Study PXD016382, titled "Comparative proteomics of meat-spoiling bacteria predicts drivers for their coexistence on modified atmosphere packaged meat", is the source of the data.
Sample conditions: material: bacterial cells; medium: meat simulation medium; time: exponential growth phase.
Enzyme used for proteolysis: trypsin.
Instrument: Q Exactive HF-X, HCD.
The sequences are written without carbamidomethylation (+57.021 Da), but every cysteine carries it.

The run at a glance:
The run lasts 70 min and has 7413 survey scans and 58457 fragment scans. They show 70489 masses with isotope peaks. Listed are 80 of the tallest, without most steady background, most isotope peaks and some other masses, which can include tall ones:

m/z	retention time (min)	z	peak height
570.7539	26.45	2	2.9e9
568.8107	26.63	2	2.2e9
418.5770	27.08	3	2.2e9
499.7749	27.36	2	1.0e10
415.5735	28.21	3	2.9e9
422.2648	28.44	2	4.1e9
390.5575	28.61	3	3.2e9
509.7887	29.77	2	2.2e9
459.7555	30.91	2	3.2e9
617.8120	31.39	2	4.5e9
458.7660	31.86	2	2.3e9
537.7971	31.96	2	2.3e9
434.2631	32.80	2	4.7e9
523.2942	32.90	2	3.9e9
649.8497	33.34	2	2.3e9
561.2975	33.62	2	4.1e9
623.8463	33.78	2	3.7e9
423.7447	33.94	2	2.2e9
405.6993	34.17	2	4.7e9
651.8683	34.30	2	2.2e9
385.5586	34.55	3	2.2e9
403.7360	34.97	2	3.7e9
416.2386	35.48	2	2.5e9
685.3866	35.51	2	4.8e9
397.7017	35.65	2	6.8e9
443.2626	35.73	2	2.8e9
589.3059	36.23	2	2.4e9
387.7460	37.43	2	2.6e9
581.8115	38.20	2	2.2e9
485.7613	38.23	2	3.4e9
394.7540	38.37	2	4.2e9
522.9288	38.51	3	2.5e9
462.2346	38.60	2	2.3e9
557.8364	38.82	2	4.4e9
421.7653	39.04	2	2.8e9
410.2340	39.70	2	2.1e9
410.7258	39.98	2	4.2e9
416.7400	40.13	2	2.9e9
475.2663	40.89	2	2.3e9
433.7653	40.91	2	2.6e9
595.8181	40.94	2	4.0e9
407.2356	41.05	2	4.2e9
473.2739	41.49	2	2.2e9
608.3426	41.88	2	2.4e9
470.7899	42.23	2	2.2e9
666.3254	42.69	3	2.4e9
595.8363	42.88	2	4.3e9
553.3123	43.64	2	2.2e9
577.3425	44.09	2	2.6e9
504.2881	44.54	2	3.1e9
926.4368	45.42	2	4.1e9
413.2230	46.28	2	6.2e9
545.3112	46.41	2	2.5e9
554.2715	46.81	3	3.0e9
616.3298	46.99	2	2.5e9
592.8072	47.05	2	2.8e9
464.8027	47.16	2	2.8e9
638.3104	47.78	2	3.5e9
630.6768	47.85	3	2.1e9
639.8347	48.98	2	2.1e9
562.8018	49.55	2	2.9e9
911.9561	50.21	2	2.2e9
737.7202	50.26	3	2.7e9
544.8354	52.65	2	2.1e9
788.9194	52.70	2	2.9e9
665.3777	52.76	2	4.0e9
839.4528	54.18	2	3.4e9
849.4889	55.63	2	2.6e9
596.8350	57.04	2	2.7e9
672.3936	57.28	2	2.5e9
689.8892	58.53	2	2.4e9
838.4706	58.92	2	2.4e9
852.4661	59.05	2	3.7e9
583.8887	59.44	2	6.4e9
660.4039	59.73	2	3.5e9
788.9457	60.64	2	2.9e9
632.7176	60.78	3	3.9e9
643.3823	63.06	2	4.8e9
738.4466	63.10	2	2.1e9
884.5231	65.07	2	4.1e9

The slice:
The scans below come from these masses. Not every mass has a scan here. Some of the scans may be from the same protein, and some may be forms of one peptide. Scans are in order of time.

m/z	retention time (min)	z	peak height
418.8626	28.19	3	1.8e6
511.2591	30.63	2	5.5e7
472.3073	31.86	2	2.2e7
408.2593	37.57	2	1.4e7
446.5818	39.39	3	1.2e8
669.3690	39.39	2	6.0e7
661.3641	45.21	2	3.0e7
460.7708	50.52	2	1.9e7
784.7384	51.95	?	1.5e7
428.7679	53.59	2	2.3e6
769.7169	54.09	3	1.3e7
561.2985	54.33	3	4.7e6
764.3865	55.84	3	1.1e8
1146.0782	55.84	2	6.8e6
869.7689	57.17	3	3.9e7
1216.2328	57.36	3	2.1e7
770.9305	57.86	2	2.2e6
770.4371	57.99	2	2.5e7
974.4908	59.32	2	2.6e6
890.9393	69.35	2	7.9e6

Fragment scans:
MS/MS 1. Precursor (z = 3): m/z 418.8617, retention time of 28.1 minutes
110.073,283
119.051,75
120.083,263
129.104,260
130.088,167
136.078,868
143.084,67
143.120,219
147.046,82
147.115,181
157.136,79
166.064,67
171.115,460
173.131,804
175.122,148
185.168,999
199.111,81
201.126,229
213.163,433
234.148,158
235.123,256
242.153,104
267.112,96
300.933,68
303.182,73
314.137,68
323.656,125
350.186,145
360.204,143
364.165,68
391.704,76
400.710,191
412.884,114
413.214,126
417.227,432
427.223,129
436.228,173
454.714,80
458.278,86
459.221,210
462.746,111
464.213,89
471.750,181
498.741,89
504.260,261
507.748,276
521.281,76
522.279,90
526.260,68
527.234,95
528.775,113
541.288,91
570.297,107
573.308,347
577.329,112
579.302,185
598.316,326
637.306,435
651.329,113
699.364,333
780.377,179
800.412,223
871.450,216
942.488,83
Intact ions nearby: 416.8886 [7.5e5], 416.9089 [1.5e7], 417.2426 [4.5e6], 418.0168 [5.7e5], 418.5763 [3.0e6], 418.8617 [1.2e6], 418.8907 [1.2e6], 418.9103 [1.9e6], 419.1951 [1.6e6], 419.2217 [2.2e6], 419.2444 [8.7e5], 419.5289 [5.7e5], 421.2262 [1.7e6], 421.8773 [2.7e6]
Matched peaks: no assignments
Sequences that fit: no reliable match

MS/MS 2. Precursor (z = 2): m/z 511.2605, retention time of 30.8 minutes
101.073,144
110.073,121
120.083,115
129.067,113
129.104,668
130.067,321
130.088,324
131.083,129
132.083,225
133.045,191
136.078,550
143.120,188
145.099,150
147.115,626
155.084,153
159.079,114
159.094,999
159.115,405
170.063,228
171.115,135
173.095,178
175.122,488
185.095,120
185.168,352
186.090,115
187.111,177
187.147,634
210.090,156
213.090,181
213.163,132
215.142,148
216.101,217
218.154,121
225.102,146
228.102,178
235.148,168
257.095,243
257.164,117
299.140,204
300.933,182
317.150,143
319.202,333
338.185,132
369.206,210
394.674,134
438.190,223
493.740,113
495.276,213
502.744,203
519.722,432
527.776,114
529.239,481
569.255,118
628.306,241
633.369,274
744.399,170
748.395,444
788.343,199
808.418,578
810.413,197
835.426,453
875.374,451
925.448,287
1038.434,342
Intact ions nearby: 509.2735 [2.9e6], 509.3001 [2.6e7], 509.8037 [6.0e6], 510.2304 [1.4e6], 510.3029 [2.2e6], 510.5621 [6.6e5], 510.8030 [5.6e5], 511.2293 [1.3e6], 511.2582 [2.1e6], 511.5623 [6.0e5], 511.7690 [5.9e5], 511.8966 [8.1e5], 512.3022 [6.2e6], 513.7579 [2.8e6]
Matched peaks: 147.115 [y1]; 218.154 [y2]; 319.202 [y3]; 633.369 [y7]; 748.395 [y8]; 835.426 [y9]; 129.104 [y1-18]; 130.088 [y1-17]; 502.744 [p-17(2+)]; 216.101 [int GSA]; 159.094 [W immonium]
Sequences that fit: {"WSDGSAVTAK": 0.99}

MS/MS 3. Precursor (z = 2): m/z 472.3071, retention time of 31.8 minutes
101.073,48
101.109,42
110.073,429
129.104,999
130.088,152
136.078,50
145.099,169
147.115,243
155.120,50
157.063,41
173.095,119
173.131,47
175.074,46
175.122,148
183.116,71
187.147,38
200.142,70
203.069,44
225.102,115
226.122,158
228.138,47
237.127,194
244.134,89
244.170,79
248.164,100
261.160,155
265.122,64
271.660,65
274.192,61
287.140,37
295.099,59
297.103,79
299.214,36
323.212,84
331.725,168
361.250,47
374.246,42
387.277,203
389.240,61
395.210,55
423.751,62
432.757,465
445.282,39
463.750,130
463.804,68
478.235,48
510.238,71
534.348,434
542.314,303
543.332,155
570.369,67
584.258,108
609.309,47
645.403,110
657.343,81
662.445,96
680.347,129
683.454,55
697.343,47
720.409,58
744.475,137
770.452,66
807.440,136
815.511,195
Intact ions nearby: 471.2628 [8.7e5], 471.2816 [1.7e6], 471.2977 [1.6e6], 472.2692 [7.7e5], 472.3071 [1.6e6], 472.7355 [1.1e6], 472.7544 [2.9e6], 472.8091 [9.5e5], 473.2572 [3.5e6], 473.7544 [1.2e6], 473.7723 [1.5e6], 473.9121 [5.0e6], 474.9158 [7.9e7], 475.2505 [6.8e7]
Matched peaks: 147.115 [y1]; 261.160 [y2]; 374.246 [y3]; 445.282 [y4]; 645.403 [y6]; 744.475 [y7]; 815.511 [y8]; 200.142 [b2]; 299.214 [b3]; 570.369 [b6]; 683.454 [b7]; 129.104 [y1-18]; 130.088 [y1-17]; 244.134 [y2-17]; 183.116 [b2-17]; 101.109 [a1]
Sequences that fit: {"KAVSLAINK": 0.99}
Looks chimeric with: HSMVELTK [z=2] - 225.102 [b2]; 248.164 [y2]; 361.250 [y3]; 584.258 [b5]; 697.343 [b6]; 720.409 [y6]; 807.440 [y7]

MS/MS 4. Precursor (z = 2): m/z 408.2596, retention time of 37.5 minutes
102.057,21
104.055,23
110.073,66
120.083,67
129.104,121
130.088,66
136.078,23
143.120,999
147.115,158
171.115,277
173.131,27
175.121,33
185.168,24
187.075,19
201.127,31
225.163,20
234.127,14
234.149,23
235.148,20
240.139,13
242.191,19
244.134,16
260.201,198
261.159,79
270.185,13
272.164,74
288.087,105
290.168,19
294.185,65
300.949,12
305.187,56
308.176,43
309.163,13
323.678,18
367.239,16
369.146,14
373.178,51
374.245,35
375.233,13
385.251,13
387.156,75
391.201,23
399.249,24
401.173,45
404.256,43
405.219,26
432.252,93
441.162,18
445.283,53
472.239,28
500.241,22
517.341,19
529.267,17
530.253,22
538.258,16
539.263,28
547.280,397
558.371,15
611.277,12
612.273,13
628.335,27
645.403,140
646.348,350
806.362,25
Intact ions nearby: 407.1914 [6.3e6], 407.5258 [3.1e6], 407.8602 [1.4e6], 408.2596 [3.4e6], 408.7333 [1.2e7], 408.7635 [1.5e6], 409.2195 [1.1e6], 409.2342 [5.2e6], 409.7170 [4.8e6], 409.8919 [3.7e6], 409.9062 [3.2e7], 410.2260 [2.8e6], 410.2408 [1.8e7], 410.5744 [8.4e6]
Against scan 3, this peptide measures about 128.10 Da lighter. The peaks in common include that scan's y1, y2, y3, y4 and y6. Moved by the same mass: that scan's b3 to 171.115 (b2 here).
Matched peaks: 147.115 [y1]; 261.159 [y2]; 374.245 [y3]; 445.283 [y4]; 558.371 [y5]; 645.403 [y6]; 171.115 [b2]; 129.104 [y1-18]; 130.088 [y1-17]; 244.134 [y2-17]; 240.139 [b3-18]; 143.120 [a2]; 399.249 [p-18(2+)]; 173.131 [int SL-28]; 201.127 [int SL]; 272.164 [int SLA]; 385.251 [int SLAI]
Sequences that fit: {"AVSLAINK": 0.99}

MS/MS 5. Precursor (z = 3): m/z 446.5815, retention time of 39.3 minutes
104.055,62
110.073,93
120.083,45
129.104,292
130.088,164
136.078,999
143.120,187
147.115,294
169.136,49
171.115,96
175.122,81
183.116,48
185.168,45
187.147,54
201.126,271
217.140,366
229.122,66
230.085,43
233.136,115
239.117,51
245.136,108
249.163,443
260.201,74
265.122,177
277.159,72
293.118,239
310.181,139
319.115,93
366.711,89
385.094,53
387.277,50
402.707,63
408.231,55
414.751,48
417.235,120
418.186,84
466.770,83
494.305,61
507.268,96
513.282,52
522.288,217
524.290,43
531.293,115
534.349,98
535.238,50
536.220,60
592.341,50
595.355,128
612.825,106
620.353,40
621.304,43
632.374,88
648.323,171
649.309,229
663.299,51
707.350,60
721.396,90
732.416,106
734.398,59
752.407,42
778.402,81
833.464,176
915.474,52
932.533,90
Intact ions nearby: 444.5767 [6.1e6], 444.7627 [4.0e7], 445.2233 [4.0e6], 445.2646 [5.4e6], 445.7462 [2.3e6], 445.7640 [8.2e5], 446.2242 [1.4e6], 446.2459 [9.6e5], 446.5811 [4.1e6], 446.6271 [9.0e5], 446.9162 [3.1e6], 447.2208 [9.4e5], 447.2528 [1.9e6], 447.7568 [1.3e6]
Matched peaks: 147.115 [y1]; 310.181 [y2]; 494.305 [y4]; 595.355 [y5]; 732.416 [y6]; 366.711 [y6(2+)]; 833.464 [y7]; 417.235 [y7(2+)]; 932.533 [y8]; 466.770 [y8(2+)]; 531.293 [y9(2+)]; 612.825 [y10(2+)]; 277.159 [b2]; 915.474 [b8]; 129.104 [y1-18]; 130.088 [y1-17]; 408.231 [y7-18(2+)]; 522.288 [y9-18(2+)]; 249.163 [a2]; 183.116 [int VT-18]; 201.126 [int VT]; 229.122 [int EV]; 239.117 [int TH]; 265.122 [int YE-28]; 293.118 [int YE]; 110.073 [H immonium]; 136.078 [Y immonium]
Sequences that fit: {"LYEVTHTALYK": 0.99}

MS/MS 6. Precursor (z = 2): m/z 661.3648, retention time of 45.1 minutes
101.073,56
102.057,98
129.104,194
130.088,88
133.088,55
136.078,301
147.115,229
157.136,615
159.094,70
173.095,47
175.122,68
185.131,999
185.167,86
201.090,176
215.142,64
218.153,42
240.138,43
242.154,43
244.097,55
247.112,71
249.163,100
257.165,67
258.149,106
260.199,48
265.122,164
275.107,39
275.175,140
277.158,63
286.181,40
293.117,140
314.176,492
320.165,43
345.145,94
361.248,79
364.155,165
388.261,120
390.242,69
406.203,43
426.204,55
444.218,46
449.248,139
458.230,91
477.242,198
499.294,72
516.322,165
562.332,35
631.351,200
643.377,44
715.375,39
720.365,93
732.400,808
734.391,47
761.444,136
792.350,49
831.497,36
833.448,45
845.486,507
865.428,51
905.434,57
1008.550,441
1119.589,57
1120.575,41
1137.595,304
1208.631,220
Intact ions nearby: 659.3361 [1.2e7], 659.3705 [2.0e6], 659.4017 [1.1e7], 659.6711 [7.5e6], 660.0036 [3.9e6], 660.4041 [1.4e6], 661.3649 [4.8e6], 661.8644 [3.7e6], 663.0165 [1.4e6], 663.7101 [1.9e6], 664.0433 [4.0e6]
Matched peaks: 147.115 [y1]; 275.175 [y2]; 388.261 [y3]; 516.322 [y4]; 631.351 [y5]; 732.400 [y6]; 845.486 [y7]; 1008.550 [y8]; 1137.595 [y9]; 1208.631 [y10]; 185.131 [b2]; 314.176 [b3]; 477.242 [b4]; 129.104 [y1-18]; 130.088 [y1-17]; 257.165 [y2-18]; 258.149 [y2-17]; 499.294 [y4-17]; 715.375 [y6-17]; 1119.589 [y9-18]; 1120.575 [y9-17]; 157.136 [a2]; 286.181 [a3]; 449.248 [a4]; 173.095 [int AE-28]; 201.090 [int AE]; 215.142 [int IT]; 242.154 [int QL]; 244.097 [int DQ]; 249.163 [int YI-28]; 265.122 [int EY-28]; 275.107 [int EY-18]; 277.158 [int YI]; 293.117 [int EY]; 345.145 [int TDQ]; 364.155 [int AEY]; 406.203 [int EYI]; 458.230 [int ITDQ]; 101.073 [Q immonium]; 102.057 [E immonium]; 136.078 [Y immonium]
Sequences that fit: {"IAEYITDQLQK": 0.99}

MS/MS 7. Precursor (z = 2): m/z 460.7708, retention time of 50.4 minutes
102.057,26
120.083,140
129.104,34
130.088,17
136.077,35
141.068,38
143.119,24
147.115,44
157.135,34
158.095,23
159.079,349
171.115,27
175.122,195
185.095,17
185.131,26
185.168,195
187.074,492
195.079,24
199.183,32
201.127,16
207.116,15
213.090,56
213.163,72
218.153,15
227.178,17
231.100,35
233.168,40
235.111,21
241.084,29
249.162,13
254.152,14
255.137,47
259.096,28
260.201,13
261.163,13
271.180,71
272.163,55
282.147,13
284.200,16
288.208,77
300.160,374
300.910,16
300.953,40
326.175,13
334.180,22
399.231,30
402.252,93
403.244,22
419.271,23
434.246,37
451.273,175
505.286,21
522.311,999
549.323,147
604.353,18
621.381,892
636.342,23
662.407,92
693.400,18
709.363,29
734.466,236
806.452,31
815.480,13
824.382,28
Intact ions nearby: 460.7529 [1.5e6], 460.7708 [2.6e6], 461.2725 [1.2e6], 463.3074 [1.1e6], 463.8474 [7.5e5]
Matched peaks: 175.122 [y1]; 288.208 [y2]; 451.273 [y3]; 522.311 [y4]; 621.381 [y5]; 734.466 [y6]; 187.074 [b2]; 300.160 [b3]; 399.231 [b4]; 158.095 [y1-17]; 271.180 [y2-17]; 434.246 [y3-17]; 505.286 [y4-17]; 604.353 [y5-17]; 282.147 [b3-18]; 159.079 [a2]; 272.163 [a3]; 143.119 [int VA-28]; 157.135 [int AL-28]; 171.115 [int VA]; 185.131 [int AL]; 185.168 [int LV-28]; 207.116 [int AY-28]; 213.163 [int LV]; 235.111 [int AY]; 284.200 [int ALV]; 334.180 [int VAY]; 136.077 [Y immonium]
Sequences that fit: {"DALVAYLR": 0.99}

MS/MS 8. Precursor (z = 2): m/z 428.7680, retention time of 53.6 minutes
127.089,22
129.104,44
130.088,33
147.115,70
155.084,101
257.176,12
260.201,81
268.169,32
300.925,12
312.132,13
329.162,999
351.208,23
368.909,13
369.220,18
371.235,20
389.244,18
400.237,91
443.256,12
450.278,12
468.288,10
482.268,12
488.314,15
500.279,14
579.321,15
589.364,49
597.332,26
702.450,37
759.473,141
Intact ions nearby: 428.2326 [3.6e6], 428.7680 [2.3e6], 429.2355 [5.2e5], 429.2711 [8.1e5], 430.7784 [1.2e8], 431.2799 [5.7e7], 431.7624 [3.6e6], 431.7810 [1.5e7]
Matched peaks: 147.115 [y1]; 260.201 [y2]; 389.244 [y3]; 488.314 [y4]; 589.364 [y5]; 702.450 [y6]; 759.473 [y7]; 155.084 [b2]; 268.169 [b3]; 369.220 [b4]; 468.288 [b5]; 597.332 [b6]; 129.104 [y1-18]; 130.088 [y1-17]; 371.235 [y3-18]; 351.208 [b4-18]; 450.278 [b5-18]; 579.321 [b6-18]; 127.089 [a2]; 443.256 [int LTVE]
Sequences that fit: {"PGLTVEIK": 0.99}

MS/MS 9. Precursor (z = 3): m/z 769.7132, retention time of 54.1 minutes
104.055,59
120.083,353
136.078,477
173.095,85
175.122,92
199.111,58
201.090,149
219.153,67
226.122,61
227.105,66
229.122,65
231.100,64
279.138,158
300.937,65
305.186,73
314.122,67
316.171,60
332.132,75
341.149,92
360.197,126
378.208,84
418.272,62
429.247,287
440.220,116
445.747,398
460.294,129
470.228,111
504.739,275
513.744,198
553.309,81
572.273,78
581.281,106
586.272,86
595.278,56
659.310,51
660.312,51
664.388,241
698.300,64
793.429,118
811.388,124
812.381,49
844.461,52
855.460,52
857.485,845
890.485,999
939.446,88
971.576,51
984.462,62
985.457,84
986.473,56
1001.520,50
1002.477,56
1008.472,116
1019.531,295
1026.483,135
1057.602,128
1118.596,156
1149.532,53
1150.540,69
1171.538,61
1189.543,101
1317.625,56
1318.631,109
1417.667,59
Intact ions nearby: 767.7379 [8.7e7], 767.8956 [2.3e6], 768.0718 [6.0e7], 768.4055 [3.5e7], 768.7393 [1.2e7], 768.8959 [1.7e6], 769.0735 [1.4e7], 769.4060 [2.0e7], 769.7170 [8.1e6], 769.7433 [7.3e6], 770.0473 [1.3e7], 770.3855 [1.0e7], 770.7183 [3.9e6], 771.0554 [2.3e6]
Matched peaks: 175.122 [y1]; 460.294 [y4]; 664.388 [y6]; 793.429 [y7]; 890.485 [y8]; 445.747 [y8(2+)]; 1019.531 [y9]; 1118.596 [y10]; 698.300 [b7]; 811.388 [b8]; 939.446 [b9]; 470.228 [b9(2+)]; 1026.483 [b10]; 513.744 [b10(2+)]; 1189.543 [b11]; 595.278 [b11(2+)]; 1417.667 [b13]; 1001.520 [y9-18]; 1008.472 [b10-18]; 504.739 [b10-18(2+)]; 1171.538 [b11-18]; 586.272 [b11-18(2+)]; 199.111 [int EP-28]; 227.105 [int EP]; 229.122 [int DI]; 104.055 [M immonium]; 120.083 [F immonium]; 136.078 [Y immonium]
Sequences that fit: {"M[Oxidation]GDIGHAIQSYVEPEGFSVVR": 0.90}
Looks chimeric with: EAMMGRPGATFVSIPQDVISAK [z=3] - 201.090 [b2]; 305.186 [y3]; 332.132 [b3]; 418.272 [y4]; 857.485 [y8]; 1057.602 [y10]; 1149.532 [b11]

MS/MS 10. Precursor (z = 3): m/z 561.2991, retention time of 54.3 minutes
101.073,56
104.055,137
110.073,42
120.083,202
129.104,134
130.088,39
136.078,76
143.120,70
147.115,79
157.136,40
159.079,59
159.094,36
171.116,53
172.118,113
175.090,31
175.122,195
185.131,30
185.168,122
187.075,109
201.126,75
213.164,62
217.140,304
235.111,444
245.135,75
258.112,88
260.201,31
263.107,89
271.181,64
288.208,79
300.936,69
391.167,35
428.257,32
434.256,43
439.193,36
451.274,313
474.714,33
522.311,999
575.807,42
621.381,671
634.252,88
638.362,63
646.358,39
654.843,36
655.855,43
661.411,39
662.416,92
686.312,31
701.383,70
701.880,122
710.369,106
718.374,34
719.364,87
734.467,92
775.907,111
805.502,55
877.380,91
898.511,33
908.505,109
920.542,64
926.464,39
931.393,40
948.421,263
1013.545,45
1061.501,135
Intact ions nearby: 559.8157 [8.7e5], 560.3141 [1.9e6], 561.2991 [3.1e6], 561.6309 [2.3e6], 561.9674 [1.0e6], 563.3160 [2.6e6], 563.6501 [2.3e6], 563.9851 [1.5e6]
Relative to scan 7, the neutral mass is about 761.35 Da heavier. The peaks in common include scan 7's y1, y2, y3, y4, y5 and y6. Shifted by that mass: scan 7's b2 to 948.421 (b8 here), b3 to 1061.501 (b9 here).
Matched peaks: 175.122 [y1]; 288.208 [y2]; 451.274 [y3]; 522.311 [y4]; 621.381 [y5]; 734.467 [y6]; 805.502 [y7]; 920.542 [y8]; 646.358 [y11(2+)]; 263.107 [b2]; 391.167 [b3]; 634.252 [b5]; 877.380 [b7]; 439.193 [b7(2+)]; 948.421 [b8]; 474.714 [b8(2+)]; 1061.501 [b9]; 271.181 [y2-17]; 701.383 [y12-18(2+)]; 701.880 [y12-17(2+)]; 931.393 [b8-17]; 235.111 [a2]; 143.120 [int VA-28]; 157.136 [int AL-28]; 159.079 [int DA-28]; 171.116 [int VA]; 185.131 [int AL]; 185.168 [int LV-28]; 187.075 [int DA]; 213.164 [int LV]; 428.257 [int KDAL]; 101.073 [Q immonium]; 120.083 [F immonium]; 136.078 [Y immonium]
Sequences that fit: {"DFQNEKDALVAYLR": 0.99}

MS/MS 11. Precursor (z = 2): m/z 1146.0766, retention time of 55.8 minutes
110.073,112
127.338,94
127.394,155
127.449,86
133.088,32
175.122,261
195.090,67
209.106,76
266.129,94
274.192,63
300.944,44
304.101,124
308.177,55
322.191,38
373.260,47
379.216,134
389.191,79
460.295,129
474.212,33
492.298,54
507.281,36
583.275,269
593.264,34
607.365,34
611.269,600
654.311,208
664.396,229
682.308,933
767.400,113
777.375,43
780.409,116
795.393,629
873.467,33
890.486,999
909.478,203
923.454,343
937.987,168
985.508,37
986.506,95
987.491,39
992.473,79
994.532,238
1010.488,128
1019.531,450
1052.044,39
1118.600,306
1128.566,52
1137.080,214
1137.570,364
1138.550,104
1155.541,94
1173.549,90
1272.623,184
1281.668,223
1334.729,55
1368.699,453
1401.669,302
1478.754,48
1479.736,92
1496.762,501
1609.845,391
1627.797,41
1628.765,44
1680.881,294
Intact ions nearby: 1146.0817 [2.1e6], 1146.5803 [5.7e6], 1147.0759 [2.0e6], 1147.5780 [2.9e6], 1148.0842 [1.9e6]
Against scan 9, the neutral mass is about 15.98 Da lighter. Shared peaks include scan 9's y1, y4, y8, y9 and y10. Shifted by that mass: scan 9's b7 to 682.308, b8 to 795.393, b9 to 923.454, b10 to 1010.488, b11 to 1173.549.
Matched peaks: 175.122 [y1]; 274.192 [y2]; 373.260 [y3]; 460.295 [y4]; 607.365 [y5]; 890.486 [y8]; 1019.531 [y9]; 1118.600 [y10]; 1281.668 [y11]; 1368.699 [y12]; 1496.762 [y13]; 1609.845 [y14]; 1680.881 [y15]; 909.478 [y16(2+)]; 937.987 [y17(2+)]; 994.532 [y18(2+)]; 1052.044 [y19(2+)]; 304.101 [b3]; 474.212 [b5]; 611.269 [b6]; 682.308 [b7]; 795.393 [b8]; 923.454 [b9]; 1010.488 [b10]; 1173.549 [b11]; 1272.623 [b12]; 1401.669 [b13]; 873.467 [y8-17]; 1478.754 [y13-18]; 1479.736 [y13-17]; 593.264 [b6-18]; 777.375 [b8-18]; 992.473 [b10-18]; 1155.541 [b11-18]; 583.275 [a6]; 654.311 [a7]; 767.400 [a8]; 1137.080 [p-18(2+)]; 1137.570 [p-17(2+)]; 195.090 [int GH]; 209.106 [int HA]; 266.129 [int GHA]; 308.177 [int IGH]; 322.191 [int HAI]; 379.216 [int IGHA]; 110.073 [H immonium]
Sequences that fit: {"MGDIGHAIQSYVEPEGFSVVR": 0.99}

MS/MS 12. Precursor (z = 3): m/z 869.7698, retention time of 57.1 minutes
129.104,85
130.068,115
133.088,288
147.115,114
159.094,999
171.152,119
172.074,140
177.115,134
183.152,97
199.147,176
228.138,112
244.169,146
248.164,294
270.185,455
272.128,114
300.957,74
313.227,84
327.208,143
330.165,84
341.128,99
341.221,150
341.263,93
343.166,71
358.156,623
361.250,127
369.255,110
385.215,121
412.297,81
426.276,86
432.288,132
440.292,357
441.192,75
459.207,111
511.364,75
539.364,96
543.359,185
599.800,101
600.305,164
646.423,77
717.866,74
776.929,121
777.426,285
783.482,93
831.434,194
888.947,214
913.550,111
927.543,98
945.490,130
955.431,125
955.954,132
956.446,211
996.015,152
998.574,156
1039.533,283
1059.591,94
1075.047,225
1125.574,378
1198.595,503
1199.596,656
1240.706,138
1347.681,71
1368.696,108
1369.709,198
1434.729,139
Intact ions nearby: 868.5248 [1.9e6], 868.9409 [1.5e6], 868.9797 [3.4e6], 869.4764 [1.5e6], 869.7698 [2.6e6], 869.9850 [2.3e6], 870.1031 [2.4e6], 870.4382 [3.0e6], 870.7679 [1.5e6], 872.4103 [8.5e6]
Matched peaks: 147.115 [y1]; 248.164 [y2]; 361.250 [y3]; 432.288 [y4]; 646.423 [y6]; 783.482 [y7]; 1059.591 [y9]; 1347.681 [y11]; 1434.729 [y12]; 717.866 [y12(2+)]; 831.434 [y15(2+)]; 888.947 [y16(2+)]; 945.490 [y17(2+)]; 996.015 [y18(2+)]; 1039.533 [y19(2+)]; 1075.047 [y20(2+)]; 1125.574 [y21(2+)]; 172.074 [b2]; 358.156 [b3]; 459.207 [b4]; 129.104 [y1-18]; 341.128 [b3-17]; 441.192 [b4-18]; 330.165 [a3]; 228.138 [int GGL]; 343.166 [int IDGG]; 159.094 [W immonium]
Sequences that fit: {"NGWTASTIDGGLSCQFEHTLAITK": 0.99}
Looks chimeric with: EAALIEIANAAQPSLVK [z=2] - 272.128 [b3]; 385.215 [b4]; 543.359 [y5]; 927.543 [y9]; 998.574 [y10]; 1240.706 [y12]

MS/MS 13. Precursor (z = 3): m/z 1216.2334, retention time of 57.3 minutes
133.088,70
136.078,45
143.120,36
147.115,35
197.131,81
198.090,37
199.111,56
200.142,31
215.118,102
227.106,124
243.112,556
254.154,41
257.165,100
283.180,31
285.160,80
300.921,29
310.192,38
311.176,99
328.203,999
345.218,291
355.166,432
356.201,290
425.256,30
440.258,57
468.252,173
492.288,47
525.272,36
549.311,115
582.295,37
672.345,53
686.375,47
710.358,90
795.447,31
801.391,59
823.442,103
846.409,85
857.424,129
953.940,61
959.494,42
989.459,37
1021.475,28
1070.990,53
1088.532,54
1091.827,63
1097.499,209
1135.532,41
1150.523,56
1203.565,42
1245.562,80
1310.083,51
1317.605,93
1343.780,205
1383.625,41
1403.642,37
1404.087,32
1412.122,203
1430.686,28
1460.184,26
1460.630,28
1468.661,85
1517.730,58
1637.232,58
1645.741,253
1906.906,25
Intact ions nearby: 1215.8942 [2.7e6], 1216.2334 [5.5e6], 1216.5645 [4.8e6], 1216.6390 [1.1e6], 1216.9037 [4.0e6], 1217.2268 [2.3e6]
Matched peaks: 147.115 [y1]; 345.218 [y3]; 492.288 [y4]; 549.311 [y5]; 686.375 [y6]; 846.409 [y7]; 959.494 [y8]; 1088.532 [y9]; 1203.565 [y10]; 1317.605 [y11]; 1430.686 [y12]; 1517.730 [y13]; 953.940 [y16(2+)]; 989.459 [y17(2+)]; 1070.990 [y18(2+)]; 1245.562 [y21(2+)]; 1310.083 [y22(2+)]; 1383.625 [y23(2+)]; 1412.122 [y24(2+)]; 1468.661 [y25(2+)]; 1645.741 [y28(2+)]; 243.112 [b4]; 356.201 [b5]; 582.295 [b7]; 710.358 [b8]; 823.442 [b9]; 1637.232 [y28-17(2+)]; 215.118 [a4]; 328.203 [a5]; 795.447 [a9]; 285.160 [int GGGI]; 355.166 [int PEQ]; 468.252 [int IPEQ]; 525.272 [int PEQIG]; 672.345 [int PEQIGF]; 136.078 [Y immonium]
Sequences that fit: {"AGGGIPEQIGFEGYEYATCQSLNDEICHGFPTK at M+1": 0.99}

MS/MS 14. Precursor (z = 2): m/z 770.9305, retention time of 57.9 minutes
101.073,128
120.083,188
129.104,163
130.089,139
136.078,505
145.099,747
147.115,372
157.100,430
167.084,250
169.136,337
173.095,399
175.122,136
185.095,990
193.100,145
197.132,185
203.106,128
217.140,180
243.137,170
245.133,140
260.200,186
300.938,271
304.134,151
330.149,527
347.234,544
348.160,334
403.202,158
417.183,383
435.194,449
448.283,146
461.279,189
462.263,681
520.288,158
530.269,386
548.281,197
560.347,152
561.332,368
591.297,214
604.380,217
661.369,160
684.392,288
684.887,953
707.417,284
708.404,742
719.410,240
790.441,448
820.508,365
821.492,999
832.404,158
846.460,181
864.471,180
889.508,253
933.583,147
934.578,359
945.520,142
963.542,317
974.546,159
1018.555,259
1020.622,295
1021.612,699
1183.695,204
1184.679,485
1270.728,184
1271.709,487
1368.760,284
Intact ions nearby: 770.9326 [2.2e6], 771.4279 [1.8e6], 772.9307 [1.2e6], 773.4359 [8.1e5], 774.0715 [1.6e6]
Matched peaks: 147.115 [y1]; 260.200 [y2]; 347.234 [y3]; 462.263 [y4]; 561.332 [y5]; 708.404 [y6]; 821.492 [y7]; 934.578 [y8]; 1021.612 [y9]; 1184.679 [y10]; 1271.709 [y11]; 1368.760 [y12]; 684.887 [y12(2+)]; 173.095 [b2]; 129.104 [y1-18]; 130.089 [y1-17]; 145.099 [a2]; 157.100 [int PS-28]; 167.084 [int PS-18]; 185.095 [int PS]; 330.149 [int PSY-18]; 348.160 [int PSY]; 435.194 [int PSYS]; 548.281 [int PSYSI]; 661.369 [int PSYSIL]; 120.083 [F immonium]; 136.078 [Y immonium]
Sequences that fit: {"TAPSYSILFVN[Deamidated]SIK": 0.98}

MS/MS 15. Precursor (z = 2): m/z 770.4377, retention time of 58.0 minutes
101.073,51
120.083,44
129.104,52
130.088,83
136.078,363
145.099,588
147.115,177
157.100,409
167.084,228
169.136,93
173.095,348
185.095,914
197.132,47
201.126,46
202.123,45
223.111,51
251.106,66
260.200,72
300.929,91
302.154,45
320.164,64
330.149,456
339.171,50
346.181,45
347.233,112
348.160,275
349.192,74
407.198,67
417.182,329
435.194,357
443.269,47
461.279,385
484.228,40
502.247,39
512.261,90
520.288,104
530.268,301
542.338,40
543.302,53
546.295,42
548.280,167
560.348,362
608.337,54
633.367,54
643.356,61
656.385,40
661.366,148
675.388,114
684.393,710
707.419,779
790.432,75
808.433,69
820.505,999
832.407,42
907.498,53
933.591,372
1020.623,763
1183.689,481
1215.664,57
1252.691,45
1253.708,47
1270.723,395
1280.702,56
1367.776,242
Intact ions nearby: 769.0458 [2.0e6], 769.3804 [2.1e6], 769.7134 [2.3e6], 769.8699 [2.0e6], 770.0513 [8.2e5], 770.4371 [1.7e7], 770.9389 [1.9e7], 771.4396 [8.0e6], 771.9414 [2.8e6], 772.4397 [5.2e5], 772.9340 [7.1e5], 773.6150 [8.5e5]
Against scan 14, this peptide measures about 0.99 Da lighter. Recurring here: that scan's b2, y1, y2 and y3. Moved by the same mass: that scan's y4 to 461.279, y5 to 560.348, y6 to 707.419, y7 to 820.505, y8 to 933.591.
Matched peaks: 147.115 [y1]; 260.200 [y2]; 347.233 [y3]; 461.279 [y4]; 560.348 [y5]; 707.419 [y6]; 820.505 [y7]; 933.591 [y8]; 1020.623 [y9]; 1183.689 [y10]; 1270.723 [y11]; 1367.776 [y12]; 684.393 [y12(2+)]; 173.095 [b2]; 129.104 [y1-18]; 130.088 [y1-17]; 443.269 [y4-18]; 542.338 [y5-18]; 675.388 [y12-18(2+)]; 339.171 [b4-18]; 145.099 [a2]; 157.100 [int PS-28]; 167.084 [int PS-18]; 185.095 [int PS]; 201.126 [int SI]; 223.111 [int SY-28]; 251.106 [int SY]; 330.149 [int PSY-18]; 348.160 [int PSY]; 435.194 [int PSYS]; 548.280 [int PSYSI]; 661.366 [int PSYSIL]; 120.083 [F immonium]; 136.078 [Y immonium]
Sequences that fit: {"TAPSYSILFVNSIK": 0.99}

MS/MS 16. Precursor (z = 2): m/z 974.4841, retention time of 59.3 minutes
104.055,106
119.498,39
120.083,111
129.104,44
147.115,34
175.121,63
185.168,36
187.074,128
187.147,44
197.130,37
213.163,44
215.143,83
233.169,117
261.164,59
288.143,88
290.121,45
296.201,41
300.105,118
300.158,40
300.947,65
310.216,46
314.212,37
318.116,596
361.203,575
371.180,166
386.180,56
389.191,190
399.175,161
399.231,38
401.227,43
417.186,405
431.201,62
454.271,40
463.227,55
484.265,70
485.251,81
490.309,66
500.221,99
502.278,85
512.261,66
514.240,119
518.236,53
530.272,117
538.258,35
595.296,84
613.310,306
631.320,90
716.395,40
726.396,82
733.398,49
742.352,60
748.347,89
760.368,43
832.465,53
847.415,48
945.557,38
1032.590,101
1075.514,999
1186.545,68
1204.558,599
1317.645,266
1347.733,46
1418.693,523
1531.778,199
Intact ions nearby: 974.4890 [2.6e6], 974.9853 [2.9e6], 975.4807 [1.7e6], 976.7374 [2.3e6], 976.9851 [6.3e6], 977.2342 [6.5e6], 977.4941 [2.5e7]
Matched peaks: 175.121 [y1]; 361.203 [y2]; 748.347 [y6]; 847.415 [y7]; 1075.514 [y9]; 538.258 [y9(2+)]; 1204.558 [y10]; 1317.645 [y11]; 1418.693 [y12]; 1531.778 [y13]; 187.074 [b2]; 318.116 [b3]; 417.186 [b4]; 530.272 [b5]; 631.320 [b6]; 1186.545 [y10-18]; 300.105 [b3-18]; 399.175 [b4-18]; 512.261 [b5-18]; 613.310 [b6-18]; 726.396 [b7-18]; 290.121 [a3]; 389.191 [a4]; 502.278 [a5]; 185.168 [int VI-28]; 187.147 [int IT-28]; 197.130 [int IT-18]; 213.163 [int VI]; 215.143 [int IT]; 288.143 [int GMV]; 296.201 [int VIT-18]; 314.212 [int VIT]; 401.227 [int GMVI]; 104.055 [M immonium]
Sequences that fit: {"EGMVITIEPMVNTGDWR": 0.99}

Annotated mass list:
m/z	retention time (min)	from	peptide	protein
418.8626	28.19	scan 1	unknown	-
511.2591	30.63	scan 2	WSDGSAVTAK	Peptide ABC transporter substrate-binding protein (A0A1D2LUF9)
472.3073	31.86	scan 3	KAVSLAINK	Peptide ABC transporter substrate-binding protein (A0A1D2LUF9)
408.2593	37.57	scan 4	AVSLAINK	Peptide ABC transporter substrate-binding protein (A0A1D2LUF9)
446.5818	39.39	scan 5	LYEVTHTALYK	mapA
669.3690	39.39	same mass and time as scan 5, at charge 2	LYEVTHTALYK	mapA
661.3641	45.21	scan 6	IAEYITDQLQK	Peptide ABC transporter substrate-binding protein (A0A1D2LUF9)
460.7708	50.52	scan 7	DALVAYLR	Peptide ABC transporter substrate-binding protein (A0A1D2LUF9)
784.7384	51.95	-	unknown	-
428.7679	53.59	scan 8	PGLTVEIK	Peptide ABC transporter substrate-binding protein (A0A1D2LUF9)
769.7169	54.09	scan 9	M[Oxidation]GDIGHAIQSYVEPEGFSVVR	mapA
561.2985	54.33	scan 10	DFQNEKDALVAYLR	Peptide ABC transporter substrate-binding protein (A0A1D2LUF9)
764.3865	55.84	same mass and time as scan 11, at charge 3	MGDIGHAIQSYVEPEGFSVVR	mapA
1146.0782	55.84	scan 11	MGDIGHAIQSYVEPEGFSVVR	mapA
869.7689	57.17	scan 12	NGWTASTIDGGLSCQFEHTLAITK	mapA
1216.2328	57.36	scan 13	AGGGIPEQIGFEGYEYATCQSLNDEICHGFPTK at M+1	mapA
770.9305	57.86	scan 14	TAPSYSILFVN[Deamidated]SIK	Peptide ABC transporter substrate-binding protein (A0A1D2LUF9)
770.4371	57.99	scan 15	TAPSYSILFVNSIK	Peptide ABC transporter substrate-binding protein (A0A1D2LUF9)
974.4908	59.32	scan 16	EGMVITIEPMVNTGDWR	mapA
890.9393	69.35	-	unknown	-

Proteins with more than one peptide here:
- Scans 2, 3, 4, 6, 7, 8, 10, 14 and 15: 8 peptides of Peptide ABC transporter substrate-binding protein (CNY62_02685, A0A1D2LUF9). These scans cover residues 110-119, 133-146, 288-301, 317-325, 404-414 and 417-424 of its 549 residues.
- Scans 5, 9, 11, 12, 13 and 16: 5 peptides of Methionine aminopeptidase (mapA, A0A2X0QEF2). These scans cover residues 53-85, 125-135, 146-166, 197-213 and 219-242 of its 255 residues.